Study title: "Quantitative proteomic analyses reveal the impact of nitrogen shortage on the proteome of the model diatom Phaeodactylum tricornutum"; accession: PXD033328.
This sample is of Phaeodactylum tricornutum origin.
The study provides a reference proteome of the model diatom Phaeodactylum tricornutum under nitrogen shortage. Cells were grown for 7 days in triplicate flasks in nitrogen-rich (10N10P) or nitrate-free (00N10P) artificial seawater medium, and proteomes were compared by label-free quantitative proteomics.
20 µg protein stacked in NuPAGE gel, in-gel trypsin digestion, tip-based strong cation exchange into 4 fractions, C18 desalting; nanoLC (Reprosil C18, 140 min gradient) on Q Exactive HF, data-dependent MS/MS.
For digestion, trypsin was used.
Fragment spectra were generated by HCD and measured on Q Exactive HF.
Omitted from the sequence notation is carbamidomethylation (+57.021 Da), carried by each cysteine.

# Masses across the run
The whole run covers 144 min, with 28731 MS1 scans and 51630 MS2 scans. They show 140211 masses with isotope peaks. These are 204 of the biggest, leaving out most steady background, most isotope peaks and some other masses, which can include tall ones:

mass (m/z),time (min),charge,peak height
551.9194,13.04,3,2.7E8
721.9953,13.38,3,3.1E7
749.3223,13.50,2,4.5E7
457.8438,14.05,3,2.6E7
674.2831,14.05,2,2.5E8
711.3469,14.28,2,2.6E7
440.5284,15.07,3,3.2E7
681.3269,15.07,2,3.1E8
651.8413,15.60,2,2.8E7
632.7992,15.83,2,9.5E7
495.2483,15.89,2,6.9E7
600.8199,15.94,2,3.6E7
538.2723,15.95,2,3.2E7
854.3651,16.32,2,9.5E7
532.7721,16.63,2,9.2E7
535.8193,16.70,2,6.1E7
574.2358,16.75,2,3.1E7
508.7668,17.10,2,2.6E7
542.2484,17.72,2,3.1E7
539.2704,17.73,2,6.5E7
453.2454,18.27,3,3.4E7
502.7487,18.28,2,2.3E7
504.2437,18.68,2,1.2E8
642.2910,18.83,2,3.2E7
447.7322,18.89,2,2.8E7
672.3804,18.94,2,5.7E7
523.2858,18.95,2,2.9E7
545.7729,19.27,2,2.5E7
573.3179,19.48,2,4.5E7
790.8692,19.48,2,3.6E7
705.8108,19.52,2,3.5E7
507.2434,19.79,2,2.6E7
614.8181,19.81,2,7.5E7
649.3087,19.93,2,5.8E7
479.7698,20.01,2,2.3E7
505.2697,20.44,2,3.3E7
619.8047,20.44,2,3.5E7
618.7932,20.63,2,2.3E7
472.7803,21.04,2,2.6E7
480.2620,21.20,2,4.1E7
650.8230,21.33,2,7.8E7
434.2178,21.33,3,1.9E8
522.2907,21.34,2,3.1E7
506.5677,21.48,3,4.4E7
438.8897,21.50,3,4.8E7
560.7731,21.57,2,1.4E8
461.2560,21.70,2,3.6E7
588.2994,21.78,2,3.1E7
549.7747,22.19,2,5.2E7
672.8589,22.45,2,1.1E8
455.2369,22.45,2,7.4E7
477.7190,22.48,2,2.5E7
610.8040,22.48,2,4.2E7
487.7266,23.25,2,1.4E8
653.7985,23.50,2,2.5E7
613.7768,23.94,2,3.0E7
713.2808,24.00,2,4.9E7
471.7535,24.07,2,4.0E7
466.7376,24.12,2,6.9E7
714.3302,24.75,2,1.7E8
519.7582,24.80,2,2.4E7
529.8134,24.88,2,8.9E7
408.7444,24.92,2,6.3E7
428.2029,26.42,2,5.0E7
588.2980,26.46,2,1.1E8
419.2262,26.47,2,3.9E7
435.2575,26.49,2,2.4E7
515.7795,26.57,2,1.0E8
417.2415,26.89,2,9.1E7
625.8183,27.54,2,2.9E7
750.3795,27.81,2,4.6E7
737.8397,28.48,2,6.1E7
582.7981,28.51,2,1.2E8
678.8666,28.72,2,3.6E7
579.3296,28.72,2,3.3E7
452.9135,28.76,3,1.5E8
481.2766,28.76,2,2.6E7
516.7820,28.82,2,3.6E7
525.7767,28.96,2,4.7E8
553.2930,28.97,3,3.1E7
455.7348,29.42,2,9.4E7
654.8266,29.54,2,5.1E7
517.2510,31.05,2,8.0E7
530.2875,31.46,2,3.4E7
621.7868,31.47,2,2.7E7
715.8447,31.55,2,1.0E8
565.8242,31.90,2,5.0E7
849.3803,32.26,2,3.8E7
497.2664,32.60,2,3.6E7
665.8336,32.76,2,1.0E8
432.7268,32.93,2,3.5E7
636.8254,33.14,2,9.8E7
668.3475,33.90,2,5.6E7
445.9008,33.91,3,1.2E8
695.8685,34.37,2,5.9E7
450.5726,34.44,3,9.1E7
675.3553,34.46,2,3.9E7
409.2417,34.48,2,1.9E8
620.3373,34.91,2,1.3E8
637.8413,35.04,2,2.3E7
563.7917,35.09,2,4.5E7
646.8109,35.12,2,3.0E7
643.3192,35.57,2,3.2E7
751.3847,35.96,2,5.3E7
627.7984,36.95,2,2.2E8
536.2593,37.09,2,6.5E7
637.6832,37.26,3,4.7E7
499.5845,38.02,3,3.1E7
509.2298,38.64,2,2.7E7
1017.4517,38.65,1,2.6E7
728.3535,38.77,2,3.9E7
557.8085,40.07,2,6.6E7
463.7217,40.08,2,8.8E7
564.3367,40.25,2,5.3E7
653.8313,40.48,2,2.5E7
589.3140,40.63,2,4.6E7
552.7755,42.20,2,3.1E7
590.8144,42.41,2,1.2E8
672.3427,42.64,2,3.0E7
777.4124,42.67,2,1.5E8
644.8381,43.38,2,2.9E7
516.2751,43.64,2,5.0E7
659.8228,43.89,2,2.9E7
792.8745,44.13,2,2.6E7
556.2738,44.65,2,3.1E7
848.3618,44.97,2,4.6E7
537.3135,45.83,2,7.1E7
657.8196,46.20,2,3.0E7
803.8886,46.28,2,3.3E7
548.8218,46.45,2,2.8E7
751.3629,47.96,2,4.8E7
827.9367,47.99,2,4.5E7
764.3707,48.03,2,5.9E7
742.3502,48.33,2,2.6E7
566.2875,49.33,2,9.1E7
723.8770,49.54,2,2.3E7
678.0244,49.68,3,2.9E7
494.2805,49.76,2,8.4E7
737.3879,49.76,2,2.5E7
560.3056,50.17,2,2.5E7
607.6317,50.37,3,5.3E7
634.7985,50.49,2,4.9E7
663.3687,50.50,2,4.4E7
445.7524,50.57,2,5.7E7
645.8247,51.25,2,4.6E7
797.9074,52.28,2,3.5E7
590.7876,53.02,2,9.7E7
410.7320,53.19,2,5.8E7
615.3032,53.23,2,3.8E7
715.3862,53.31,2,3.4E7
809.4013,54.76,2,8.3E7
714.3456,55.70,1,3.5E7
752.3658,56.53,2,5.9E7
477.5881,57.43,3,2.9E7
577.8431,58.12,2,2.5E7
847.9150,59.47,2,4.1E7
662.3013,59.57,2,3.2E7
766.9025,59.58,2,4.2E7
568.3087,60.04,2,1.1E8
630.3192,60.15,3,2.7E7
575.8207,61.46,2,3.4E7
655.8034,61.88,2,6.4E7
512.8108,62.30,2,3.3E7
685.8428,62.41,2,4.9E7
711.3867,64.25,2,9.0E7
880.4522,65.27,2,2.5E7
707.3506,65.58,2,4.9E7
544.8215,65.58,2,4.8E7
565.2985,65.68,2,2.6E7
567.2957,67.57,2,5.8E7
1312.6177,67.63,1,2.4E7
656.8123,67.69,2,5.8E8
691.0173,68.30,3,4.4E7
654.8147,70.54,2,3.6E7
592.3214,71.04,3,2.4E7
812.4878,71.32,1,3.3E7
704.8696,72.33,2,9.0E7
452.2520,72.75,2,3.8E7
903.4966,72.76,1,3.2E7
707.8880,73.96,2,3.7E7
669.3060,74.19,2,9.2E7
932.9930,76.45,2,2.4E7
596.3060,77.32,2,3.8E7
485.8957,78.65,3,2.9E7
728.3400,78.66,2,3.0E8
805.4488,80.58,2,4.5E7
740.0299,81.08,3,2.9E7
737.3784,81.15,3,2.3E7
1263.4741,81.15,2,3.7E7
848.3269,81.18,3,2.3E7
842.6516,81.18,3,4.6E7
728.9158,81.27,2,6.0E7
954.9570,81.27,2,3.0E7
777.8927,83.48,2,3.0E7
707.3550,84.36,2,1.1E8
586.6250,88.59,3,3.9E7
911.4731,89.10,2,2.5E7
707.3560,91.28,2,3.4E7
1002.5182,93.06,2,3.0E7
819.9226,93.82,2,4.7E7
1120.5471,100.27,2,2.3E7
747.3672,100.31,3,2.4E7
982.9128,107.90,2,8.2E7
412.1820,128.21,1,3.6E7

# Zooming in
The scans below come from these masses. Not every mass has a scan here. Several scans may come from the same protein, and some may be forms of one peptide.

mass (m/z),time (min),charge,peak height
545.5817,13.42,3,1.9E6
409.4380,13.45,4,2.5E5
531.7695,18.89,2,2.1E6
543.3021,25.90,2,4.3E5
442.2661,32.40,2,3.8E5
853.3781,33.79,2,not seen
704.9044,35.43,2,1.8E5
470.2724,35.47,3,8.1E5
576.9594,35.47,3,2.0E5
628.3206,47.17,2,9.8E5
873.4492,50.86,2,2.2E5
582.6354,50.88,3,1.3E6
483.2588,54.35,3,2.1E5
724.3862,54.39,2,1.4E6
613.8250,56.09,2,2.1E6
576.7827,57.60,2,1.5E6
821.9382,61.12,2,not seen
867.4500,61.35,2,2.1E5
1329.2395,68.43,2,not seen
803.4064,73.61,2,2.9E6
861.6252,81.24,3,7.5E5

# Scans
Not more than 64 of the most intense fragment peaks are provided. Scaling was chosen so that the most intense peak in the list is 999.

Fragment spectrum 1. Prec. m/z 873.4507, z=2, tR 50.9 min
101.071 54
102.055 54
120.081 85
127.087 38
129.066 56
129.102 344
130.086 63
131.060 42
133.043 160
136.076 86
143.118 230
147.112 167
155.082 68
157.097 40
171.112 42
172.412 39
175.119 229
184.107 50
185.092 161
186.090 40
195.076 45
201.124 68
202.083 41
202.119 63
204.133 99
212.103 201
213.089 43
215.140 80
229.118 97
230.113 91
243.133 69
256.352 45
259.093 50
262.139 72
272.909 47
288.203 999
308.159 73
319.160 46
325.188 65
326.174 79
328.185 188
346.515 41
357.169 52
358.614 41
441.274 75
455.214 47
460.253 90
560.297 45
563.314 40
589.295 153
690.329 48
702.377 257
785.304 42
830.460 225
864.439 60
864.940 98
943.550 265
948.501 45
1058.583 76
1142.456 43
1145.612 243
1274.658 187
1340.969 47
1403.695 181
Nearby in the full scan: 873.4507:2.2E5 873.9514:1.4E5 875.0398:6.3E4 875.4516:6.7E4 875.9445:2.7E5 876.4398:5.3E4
Explained peaks: 175.12 y1 +R, 288.20 y2 +L, 460.25 y4 +GD, 589.30 y5 +E, 702.38 y6 +L, 943.55 y8 +LK, 1058.58 y9 +D, 1145.61 y10 +S, 1274.66 y11 +E, 1403.70 y12 +E, 230.11 b2 +QT, 212.10 b2-H2O, 213.09 b2-NH3, 325.19 b3-H2O, 326.17 b3-NH3, 455.21 b4-NH3, 101.07 a1, 202.12 a2, 864.44 prec-H2O++, 864.94 prec-NH3++, 201.12 DL-CO internal, 215.14 TL internal, 229.12 DL internal, 243.13 LE internal, 259.09 EE internal, 102.06 imm E
Sequences that fit:
1. QTLEESDLKLEGDLR (confidence 0.99)

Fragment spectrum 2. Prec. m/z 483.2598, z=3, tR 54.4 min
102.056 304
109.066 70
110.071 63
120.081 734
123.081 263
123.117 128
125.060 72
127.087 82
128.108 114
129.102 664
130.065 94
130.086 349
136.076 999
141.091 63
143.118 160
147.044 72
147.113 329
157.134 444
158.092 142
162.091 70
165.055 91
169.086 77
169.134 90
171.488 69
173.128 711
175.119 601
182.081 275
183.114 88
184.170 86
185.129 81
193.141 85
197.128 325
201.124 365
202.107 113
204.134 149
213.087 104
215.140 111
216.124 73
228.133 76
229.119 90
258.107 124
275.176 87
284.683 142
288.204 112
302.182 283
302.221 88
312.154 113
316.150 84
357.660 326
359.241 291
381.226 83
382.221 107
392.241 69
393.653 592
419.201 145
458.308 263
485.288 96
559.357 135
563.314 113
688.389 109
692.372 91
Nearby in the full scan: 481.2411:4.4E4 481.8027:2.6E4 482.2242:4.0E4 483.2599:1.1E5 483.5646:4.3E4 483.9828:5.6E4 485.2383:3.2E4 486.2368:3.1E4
Explained peaks: 175.12 y1 +R, 288.20 y2 +L, 359.24 y3 +A, 458.31 y4 +V, 559.36 y5 +T, 201.12 b2 +TV, 316.15 b3 +D, 158.09 y1-NH3, 183.11 b2-H2O, 173.13 a2, 102.06 imm E
Sequences that fit:
1. TVDLTTEETVALR (confidence 0.99)

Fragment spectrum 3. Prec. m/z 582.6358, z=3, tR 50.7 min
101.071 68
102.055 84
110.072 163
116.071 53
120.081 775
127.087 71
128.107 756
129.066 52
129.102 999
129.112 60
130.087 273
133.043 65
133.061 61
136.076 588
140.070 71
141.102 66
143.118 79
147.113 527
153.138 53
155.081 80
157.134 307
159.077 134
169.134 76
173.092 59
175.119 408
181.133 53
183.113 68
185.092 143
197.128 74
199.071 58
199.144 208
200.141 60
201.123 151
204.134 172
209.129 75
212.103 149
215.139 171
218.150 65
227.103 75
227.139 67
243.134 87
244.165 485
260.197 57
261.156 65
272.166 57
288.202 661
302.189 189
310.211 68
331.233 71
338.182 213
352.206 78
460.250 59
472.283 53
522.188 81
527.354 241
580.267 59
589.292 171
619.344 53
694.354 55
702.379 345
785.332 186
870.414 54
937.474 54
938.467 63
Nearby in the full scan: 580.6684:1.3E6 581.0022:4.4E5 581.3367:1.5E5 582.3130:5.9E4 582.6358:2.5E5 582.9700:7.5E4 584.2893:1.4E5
Same neutral mass as scan 1, at another charge and at about the same time. The peaks in common include scan 1's y1, y2, y4, y5 and y6.
Explained peaks: 175.12 y1 +R, 288.20 y2 +L, 460.25 y4 +GD, 589.29 y5 +E, 702.38 y6 +L, 472.28 y8++ +LK, 212.10 b2-H2O, 785.33 b7-H2O, 101.07 a1, 102.06 imm E, 129.11 imm R
Sequences that fit:
1. QTLEESDLKLEGDLR (confidence 0.90)

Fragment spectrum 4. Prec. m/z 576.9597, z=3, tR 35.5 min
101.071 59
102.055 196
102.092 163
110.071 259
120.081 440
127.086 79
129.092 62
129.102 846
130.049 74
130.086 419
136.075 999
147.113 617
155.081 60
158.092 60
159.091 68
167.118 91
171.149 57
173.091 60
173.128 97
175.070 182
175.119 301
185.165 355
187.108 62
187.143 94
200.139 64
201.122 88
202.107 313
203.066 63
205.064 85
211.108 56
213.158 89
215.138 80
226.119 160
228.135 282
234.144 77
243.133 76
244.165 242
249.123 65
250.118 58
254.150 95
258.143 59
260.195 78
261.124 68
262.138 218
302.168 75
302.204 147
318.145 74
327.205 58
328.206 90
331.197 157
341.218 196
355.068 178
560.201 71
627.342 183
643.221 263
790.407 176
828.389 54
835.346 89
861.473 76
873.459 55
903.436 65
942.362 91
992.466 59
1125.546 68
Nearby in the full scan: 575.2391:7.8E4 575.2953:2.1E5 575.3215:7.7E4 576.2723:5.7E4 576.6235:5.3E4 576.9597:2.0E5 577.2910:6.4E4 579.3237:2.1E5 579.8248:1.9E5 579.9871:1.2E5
Explained peaks: 147.11 y1 +K, 234.14 y2 +S, 331.20 y3 +P, 1125.55 y10, 205.06 b2 +M[Oxidation]G, 318.15 b3 +L, 129.10 y1-H2O, 130.09 y1-NH3, 254.15 b3-CH4SO, 101.07 imm Q, 102.06 imm E, 110.07 imm H
Sequences that fit:
1. M[Oxidation]GLATIEGQTHELPSK picked at isotope +1 (confidence 0.55)

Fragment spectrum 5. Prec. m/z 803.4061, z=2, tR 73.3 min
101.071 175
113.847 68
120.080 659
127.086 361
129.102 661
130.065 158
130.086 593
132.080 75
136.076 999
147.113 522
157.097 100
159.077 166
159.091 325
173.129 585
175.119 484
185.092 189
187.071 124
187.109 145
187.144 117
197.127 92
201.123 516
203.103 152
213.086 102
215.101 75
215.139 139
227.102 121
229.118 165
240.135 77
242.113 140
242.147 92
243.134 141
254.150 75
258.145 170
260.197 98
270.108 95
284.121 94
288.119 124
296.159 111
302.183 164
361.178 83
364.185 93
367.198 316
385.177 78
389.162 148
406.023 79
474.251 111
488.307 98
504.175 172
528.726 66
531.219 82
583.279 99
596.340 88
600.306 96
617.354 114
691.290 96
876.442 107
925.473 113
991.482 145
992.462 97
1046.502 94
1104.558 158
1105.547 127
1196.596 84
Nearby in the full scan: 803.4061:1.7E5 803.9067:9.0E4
Explained peaks: 147.11 y1 +K, 488.31 y4 +LVE, 617.35 y5 +E, 876.44 y7 +CV, 991.48 y8 +D, 1104.56 y9 +L, 203.10 b2 +TT, 389.16 b4 +GE, 129.10 y1-H2O, 130.09 y1-NH3, 258.15 y2-H2O, 185.09 b2-H2O, 242.11 b3-H2O, 270.11 TGE-H2O internal, 288.12 TGE internal, 504.18 DCVE internal
Sequences that fit:
1. TTGEILDCVELVEK (confidence 0.99)

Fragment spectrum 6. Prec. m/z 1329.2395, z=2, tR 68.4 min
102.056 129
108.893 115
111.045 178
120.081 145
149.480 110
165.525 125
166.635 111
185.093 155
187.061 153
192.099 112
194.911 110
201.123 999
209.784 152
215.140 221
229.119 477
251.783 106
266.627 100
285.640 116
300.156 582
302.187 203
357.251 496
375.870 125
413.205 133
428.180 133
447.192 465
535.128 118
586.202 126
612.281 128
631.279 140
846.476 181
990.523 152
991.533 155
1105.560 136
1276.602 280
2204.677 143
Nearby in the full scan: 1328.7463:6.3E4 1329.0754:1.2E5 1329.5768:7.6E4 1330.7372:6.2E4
Explained peaks: none
Sequences that fit: no confident match

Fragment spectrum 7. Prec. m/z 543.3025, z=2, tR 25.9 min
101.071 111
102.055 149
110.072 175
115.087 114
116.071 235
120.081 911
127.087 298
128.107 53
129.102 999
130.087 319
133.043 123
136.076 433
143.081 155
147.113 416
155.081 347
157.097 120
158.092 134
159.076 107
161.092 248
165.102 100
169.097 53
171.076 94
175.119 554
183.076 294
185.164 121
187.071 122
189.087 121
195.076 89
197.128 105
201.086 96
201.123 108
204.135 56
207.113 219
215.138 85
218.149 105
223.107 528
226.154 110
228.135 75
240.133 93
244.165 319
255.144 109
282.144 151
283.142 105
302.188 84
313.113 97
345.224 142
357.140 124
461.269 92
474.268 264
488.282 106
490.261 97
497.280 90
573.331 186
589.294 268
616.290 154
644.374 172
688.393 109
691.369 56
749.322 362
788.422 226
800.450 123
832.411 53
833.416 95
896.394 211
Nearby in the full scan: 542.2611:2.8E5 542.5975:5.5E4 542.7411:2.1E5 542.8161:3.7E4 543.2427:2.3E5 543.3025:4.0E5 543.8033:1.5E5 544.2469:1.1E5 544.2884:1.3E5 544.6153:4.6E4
Explained peaks: 175.12 y1 +R, 573.33 y5, 644.37 y6 +A, 800.45 y8 +GV, 157.10 b2 +GV, 158.09 y1-NH3, 129.10 a2, 102.06 imm E
Sequences that fit:
1. GVEGVAPISTR (confidence 0.99)
Probable co-eluting peptide: TSFCDEGLR (2+, m/z 542.74): 189.09 b2, 345.22 y3, 474.27 y4, 589.29 y5, 749.32 y6, 896.39 y7

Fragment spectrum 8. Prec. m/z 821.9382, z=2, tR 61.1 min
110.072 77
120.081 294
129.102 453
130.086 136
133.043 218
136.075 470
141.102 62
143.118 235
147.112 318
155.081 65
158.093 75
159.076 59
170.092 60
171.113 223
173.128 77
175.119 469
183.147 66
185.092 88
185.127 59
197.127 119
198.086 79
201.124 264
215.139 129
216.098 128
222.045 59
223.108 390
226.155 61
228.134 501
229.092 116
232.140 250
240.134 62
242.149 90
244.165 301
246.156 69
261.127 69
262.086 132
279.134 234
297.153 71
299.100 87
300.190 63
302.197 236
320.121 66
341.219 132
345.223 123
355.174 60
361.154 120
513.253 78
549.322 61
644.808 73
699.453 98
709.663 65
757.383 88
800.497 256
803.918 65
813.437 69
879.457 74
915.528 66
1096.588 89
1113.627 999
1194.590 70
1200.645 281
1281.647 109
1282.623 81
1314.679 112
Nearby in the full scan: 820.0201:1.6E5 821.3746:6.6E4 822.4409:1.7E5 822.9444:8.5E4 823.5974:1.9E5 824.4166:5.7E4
Explained peaks: 175.12 y1 +R, 232.14 y2 +G, 345.22 y3 +L, 699.45 y6 +IQL, 800.50 y7 +T, 915.53 y8 +D, 1113.63 y10 +PT, 1200.65 y11 +S, 215.14 b2 +IT, 158.09 y1-NH3, 1096.59 y10-NH3, 197.13 b2-H2O, 1281.65 b12-NH3, 813.44 prec-NH3++
Sequences that fit:
1. ITNNSPTDTIQLLGR (confidence 0.99)

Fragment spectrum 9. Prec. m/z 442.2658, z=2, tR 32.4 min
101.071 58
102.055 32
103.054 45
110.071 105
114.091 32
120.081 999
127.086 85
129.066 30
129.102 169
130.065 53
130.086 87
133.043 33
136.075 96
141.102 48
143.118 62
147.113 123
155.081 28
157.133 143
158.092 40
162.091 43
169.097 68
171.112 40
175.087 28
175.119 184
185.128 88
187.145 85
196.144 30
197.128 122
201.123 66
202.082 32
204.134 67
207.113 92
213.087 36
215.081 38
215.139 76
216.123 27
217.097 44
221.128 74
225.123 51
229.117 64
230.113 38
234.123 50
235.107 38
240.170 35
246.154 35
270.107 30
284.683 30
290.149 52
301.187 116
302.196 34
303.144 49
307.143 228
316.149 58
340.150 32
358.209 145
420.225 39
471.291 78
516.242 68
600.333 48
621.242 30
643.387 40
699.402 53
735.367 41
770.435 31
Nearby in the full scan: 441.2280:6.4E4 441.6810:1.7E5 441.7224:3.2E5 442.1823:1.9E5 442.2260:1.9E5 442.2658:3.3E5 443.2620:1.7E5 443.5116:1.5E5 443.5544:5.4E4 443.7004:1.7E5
Explained peaks: 147.11 y1 +K, 204.13 y2 +G, 301.19 y3 +P, 358.21 y4 +G, 471.29 y5 +I, 600.33 y6 +E, 699.40 y7 +V, 770.44 y8 +A, 185.13 b2 +LA, 129.10 y1-H2O, 130.09 y1-NH3, 157.13 a2, 102.06 imm E
Sequences that fit:
1. LAVEIGPGK (confidence 0.99)

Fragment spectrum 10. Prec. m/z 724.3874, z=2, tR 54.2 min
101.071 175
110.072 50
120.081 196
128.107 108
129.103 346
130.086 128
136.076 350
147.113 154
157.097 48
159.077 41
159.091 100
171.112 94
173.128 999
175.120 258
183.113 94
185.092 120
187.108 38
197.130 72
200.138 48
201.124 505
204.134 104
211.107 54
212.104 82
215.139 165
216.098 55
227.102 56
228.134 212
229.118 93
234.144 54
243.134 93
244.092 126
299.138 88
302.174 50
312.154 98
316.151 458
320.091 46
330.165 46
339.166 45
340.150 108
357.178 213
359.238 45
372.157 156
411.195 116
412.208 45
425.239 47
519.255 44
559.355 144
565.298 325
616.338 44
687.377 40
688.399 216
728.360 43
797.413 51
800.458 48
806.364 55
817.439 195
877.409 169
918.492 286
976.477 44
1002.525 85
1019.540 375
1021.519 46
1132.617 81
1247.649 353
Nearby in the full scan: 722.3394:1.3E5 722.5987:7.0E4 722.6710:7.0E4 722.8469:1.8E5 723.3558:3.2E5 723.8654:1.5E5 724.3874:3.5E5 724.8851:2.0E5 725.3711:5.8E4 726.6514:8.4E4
The same neutral mass as scan 2, at another charge and at about the same time. The peaks in common include scan 2's b2, b3, y1, y3 and y5.
Explained peaks: 175.12 y1 +R, 359.24 y3 +AL, 559.36 y5 +TV, 688.40 y6 +E, 817.44 y7 +E, 918.49 y8 +T, 1019.54 y9 +T, 1132.62 y10 +L, 1247.65 y11 +D, 201.12 b2 +TV, 316.15 b3 +D, 183.11 b2-H2O, 173.13 a2, 171.11 VA internal, 197.13 LT-H2O internal, 215.14 LT internal, 229.12 DL internal, 312.15 DLT-H2O internal, 330.17 DLT internal
Sequences that fit:
1. TVDLTTEETVALR (confidence 0.99)

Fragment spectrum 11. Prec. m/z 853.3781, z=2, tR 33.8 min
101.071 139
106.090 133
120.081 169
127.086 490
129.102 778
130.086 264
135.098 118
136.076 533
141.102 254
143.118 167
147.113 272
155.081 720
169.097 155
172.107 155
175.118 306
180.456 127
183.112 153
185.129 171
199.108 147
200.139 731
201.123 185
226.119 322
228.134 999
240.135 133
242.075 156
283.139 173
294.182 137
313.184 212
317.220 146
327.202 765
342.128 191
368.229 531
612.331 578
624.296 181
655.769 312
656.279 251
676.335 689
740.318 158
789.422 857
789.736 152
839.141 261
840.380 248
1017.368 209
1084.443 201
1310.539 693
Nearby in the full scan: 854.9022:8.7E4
Explained peaks: 147.11 y1 +K, 294.18 y2 +F, 624.30 y5 +SNE, 840.38 y7 +SE, 1084.44 y9 +DE, 1310.54 y11 +PE, 655.77 y11++, 228.13 b3 +GLG, 129.10 y1-H2O, 130.09 y1-NH3, 143.12 a2, 200.14 a3, 226.12 GPA internal, 342.13 PED internal, 120.08 imm F
Sequences that fit:
1. GLGPAPEDESESNEFK (confidence 0.90)

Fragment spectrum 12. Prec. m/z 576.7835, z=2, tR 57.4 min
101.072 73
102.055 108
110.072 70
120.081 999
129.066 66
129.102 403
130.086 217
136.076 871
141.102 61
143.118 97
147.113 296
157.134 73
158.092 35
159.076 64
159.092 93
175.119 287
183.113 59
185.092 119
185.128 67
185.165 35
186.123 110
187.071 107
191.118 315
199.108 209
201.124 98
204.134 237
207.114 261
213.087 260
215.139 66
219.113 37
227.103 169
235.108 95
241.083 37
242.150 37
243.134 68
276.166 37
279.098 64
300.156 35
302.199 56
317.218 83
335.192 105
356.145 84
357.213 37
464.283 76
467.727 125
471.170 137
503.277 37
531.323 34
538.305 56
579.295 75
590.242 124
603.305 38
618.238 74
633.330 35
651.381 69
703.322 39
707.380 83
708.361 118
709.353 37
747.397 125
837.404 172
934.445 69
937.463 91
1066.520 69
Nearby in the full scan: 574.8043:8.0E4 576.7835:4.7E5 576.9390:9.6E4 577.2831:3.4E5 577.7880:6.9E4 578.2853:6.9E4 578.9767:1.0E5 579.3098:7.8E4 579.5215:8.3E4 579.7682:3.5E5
Explained peaks: 147.11 y1 +K, 204.13 y2 +G, 317.22 y3 +L, 464.28 y4 +F, 708.36 y6 +ED, 837.40 y7 +E, 934.45 y8 +P, 467.73 y8++, 219.11 b2 +FA, 129.10 y1-H2O, 130.09 y1-NH3, 186.12 y2-H2O, 191.12 a2, 356.15 PEE internal, 471.17 PEED internal, 618.24 PEEDF internal, 102.06 imm E, 120.08 imm F
Sequences that fit:
1. FAPEEDFLGK (confidence 0.99)

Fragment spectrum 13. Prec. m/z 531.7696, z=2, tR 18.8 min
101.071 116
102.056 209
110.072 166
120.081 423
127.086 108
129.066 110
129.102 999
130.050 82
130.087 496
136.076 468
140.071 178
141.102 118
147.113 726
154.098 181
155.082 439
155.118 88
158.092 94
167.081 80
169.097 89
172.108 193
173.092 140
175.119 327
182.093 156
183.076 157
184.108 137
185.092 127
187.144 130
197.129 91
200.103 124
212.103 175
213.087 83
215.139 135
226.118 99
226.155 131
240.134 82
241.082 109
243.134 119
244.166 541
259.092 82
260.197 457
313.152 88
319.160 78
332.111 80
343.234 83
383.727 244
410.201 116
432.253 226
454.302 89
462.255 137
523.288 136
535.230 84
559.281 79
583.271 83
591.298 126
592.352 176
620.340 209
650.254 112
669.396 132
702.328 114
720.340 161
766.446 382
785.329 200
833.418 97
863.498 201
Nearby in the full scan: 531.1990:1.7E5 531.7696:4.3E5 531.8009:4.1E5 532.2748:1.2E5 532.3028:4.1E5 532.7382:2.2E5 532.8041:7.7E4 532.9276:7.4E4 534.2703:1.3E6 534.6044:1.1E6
Against scan 1, this peptide measures about 683.36 Da lighter. Moved by the same mass: that scan's y10 to 462.26 (y4 here), y11 to 591.30 (y5 here), y12 to 720.34 (y6 here).
Explained peaks: 147.11 y1 +K, 260.20 y2 +L, 462.26 y4 +SD, 591.30 y5 +E, 720.34 y6 +E, 833.42 y7 +L, 129.10 y1-H2O, 130.09 y1-NH3, 702.33 y6-H2O, 212.10 b2-H2O, 213.09 b2-NH3, 583.27 b5-H2O, 785.33 b7-H2O, 101.07 a1, 332.11 ESD internal, 102.06 imm E
Sequences that fit:
1. QTLEESDLK (confidence 0.99)
Probable co-eluting peptide: QAPPGASPLPK (2+, m/z 531.80): 200.10 b2, 244.17 y2, 454.30 y4, 669.40 y7, 766.45 y8, 863.50 y9

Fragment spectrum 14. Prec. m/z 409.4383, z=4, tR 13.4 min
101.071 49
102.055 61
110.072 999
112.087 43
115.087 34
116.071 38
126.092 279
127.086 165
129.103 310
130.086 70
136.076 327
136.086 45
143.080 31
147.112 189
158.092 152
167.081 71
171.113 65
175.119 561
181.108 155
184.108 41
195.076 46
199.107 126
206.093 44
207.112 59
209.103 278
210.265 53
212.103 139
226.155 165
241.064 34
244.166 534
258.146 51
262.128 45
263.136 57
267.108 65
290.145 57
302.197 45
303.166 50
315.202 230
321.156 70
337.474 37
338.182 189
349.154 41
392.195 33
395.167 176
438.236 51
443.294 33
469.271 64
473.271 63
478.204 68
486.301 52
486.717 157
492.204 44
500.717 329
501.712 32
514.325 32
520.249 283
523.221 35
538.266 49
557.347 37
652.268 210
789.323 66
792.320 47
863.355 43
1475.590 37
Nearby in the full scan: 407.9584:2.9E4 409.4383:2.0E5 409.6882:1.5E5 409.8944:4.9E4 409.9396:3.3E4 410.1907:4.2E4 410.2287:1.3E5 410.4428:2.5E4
Explained peaks: 175.12 y1 +R, 338.18 y2 +Y, 538.27 y4 +EA, 209.10 b2 +HA, 523.22 b5 +ANE, 652.27 b6 +E, 789.32 b7 +H, 395.17 b7++, 500.72 b9++ +PN, 158.09 y1-NH3, 321.16 y2-NH3, 392.20 y3-NH3, 520.25 y4-H2O, 262.13 b3-H2O, 492.20 b9-NH3++, 181.11 a2, 115.09 AA-CO internal, 143.08 AA internal, 184.11 PN-CO internal, 212.10 PN internal, 267.11 EH internal, 478.20 EHPN internal, 102.06 imm E, 110.07 imm H, 112.09 imm R-NH3, 136.08 imm Y
Sequences that fit:
1. HAANEEHPNPEAYR (confidence 0.99)

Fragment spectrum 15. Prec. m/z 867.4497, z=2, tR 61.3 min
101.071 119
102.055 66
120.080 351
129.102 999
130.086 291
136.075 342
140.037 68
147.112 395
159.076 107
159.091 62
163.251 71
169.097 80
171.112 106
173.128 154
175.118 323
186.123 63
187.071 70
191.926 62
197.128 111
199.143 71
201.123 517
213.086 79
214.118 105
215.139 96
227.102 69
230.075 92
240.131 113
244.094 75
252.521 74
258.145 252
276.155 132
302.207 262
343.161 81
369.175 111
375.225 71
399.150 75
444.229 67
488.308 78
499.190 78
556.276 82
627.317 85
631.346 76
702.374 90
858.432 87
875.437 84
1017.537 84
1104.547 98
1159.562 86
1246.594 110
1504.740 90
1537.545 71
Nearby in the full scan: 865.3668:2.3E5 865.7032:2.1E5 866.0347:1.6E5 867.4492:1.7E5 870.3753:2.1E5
Compared with scan 5, the neutral mass is about 128.09 Da heavier. Shared peaks include scan 5's y1, y4 and y9.
Explained peaks: 147.11 y1 +K, 276.16 y2 +E, 375.23 y3 +V, 488.31 y4 +L, 1104.55 y9, 1504.74 y13, 1246.59 b11, 129.10 y1-H2O, 130.09 y1-NH3, 258.15 y2-H2O, 858.43 prec-H2O++, 102.06 imm E
Sequences that fit:
1. KTTGEILDCVELVEK (confidence 0.90)

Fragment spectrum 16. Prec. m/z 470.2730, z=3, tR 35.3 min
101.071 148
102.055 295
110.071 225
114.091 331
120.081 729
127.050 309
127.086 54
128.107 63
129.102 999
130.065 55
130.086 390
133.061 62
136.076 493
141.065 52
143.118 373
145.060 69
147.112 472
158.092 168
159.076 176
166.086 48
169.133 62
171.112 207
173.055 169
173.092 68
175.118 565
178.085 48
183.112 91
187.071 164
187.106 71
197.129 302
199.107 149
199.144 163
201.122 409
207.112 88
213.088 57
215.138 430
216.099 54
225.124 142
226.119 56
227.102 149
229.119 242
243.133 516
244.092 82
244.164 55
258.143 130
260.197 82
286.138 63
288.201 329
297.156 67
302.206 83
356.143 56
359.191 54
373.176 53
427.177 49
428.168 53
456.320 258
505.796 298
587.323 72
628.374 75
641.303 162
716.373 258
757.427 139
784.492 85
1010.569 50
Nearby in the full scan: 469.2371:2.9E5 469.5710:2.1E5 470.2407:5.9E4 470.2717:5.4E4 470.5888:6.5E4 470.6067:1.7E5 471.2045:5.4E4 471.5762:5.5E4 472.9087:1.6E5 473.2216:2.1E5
Explained peaks: 147.11 y1 +K, 260.20 y2 +L, 456.32 y4 +PV, 784.49 y7 +EAK, 1010.57 y9 +PE, 505.80 y9++, 229.12 b2 +VE, 286.14 b3 +G, 129.10 y1-H2O, 130.09 y1-NH3, 201.12 a2, 258.14 a3, 356.14 PEE internal, 102.06 imm E
Sequences that fit:
1. VEGLPEEAKPVLK (confidence 0.99)

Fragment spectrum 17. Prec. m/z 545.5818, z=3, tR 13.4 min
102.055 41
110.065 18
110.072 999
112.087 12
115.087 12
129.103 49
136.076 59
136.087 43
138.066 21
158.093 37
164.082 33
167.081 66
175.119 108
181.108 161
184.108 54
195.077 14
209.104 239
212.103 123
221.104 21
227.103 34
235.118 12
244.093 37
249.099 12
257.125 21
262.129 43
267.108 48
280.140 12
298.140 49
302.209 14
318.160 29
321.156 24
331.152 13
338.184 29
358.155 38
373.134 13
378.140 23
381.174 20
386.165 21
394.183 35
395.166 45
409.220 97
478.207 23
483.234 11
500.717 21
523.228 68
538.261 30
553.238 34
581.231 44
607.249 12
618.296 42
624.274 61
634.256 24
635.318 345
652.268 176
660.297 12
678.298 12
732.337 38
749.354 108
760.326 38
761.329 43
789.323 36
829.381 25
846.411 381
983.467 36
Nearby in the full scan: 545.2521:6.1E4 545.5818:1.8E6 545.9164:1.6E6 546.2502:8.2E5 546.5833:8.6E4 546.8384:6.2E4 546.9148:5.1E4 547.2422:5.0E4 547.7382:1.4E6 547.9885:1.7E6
Same neutral mass as scan 14, in a different charge state and at about the same time. Recurring here: that scan's b5, b6, b7, b7++, b9++, y1, y2 and y4.
Explained peaks: 175.12 y1 +R, 338.18 y2 +Y, 409.22 y3 +A, 538.26 y4 +E, 635.32 y5 +P, 318.16 y5++, 749.35 y6 +N, 846.41 y7 +P, 983.47 y8 +H, 678.30 y11++ +NEE, 209.10 b2 +HA, 280.14 b3 +A, 394.18 b4 +N, 523.23 b5 +E, 652.27 b6 +E, 789.32 b7 +H, 395.17 b7++, 500.72 b9++ +PN, 158.09 y1-NH3, 321.16 y2-NH3, 618.30 y5-NH3, 732.34 y6-NH3, 829.38 y7-NH3, 483.23 y8-H2O++, 262.13 b3-H2O, 634.26 b6-H2O, 386.17 b7-H2O++, 181.11 a2, 624.27 a6, 761.33 a7, 184.11 PN-CO internal, 212.10 PN internal, 227.10 PE internal, 235.12 HP internal, 244.09 NE internal, 249.10 EH-H2O internal, 257.13 AAN internal, 267.11 EH internal, 298.14 PEA internal, 373.13 NEE internal, 478.21 EHPN internal, 102.06 imm E, 110.07 imm H, 112.09 imm R-NH3, 136.08 imm Y
Sequences that fit:
1. HAANEEHPNPEAYR (confidence 0.99)

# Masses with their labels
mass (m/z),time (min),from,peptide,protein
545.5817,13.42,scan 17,HAANEEHPNPEAYR,60S ribosomal protein L18a (A0A8J9T2G5)
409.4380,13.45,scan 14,HAANEEHPNPEAYR,60S ribosomal protein L18a (A0A8J9T2G5)
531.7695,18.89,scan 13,QTLEESDLK,rps13
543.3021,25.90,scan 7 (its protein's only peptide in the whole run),GVEGVAPISTR,Trafficking protein particle complex subunit 2-like protein (B7G310) (rests on one peptide)
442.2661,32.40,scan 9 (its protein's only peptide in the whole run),LAVEIGPGK,TRPB (rests on one peptide)
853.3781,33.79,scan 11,GLGPAPEDESESNEFK,Uncharacterized protein (B7FTU6)
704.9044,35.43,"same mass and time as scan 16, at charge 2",VEGLPEEAKPVLK,Uncharacterized protein (B7FTU6)
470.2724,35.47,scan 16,VEGLPEEAKPVLK,Uncharacterized protein (B7FTU6)
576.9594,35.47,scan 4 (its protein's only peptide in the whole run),M[Oxidation]GLATIEGQTHELPSK picked at isotope +1 (uncertain),"TRPB, if the peptide is right (rests on one peptide)"
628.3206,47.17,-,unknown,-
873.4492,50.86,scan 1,QTLEESDLKLEGDLR,rps13
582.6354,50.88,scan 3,QTLEESDLKLEGDLR,rps13
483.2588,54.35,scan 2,TVDLTTEETVALR,rps13
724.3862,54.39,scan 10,TVDLTTEETVALR,rps13
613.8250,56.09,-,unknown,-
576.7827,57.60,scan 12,FAPEEDFLGK,Uncharacterized protein (B7FVE9)
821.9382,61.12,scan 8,ITNNSPTDTIQLLGR,ApaG domain-containing protein (B7GBQ0)
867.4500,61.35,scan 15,KTTGEILDCVELVEK,60S ribosomal protein L18a (A0A8J9T2G5)
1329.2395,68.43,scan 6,unknown,-
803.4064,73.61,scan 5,TTGEILDCVELVEK,60S ribosomal protein L18a (A0A8J9T2G5)
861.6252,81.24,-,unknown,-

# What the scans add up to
- Scans 1, 2, 3, 10 and 13: 3 peptides of Small ribosomal subunit protein uS13c (rps13, A0T0J8). These scans cover residues 45-72 of its 123 residues.
- Scans 5, 14, 15 and 17: 3 peptides of 60S ribosomal protein L18a (PTTT1_LOCUS14136, A0A8J9T2G5). These scans cover residues 16-29 and 56-70 of its 183 residues.
- Scans 11 and 16: 2 peptides of Uncharacterized protein (PHATRDRAFT_44357, B7FTU6). These scans cover residues 29-44 and 50-62 of its 278 residues.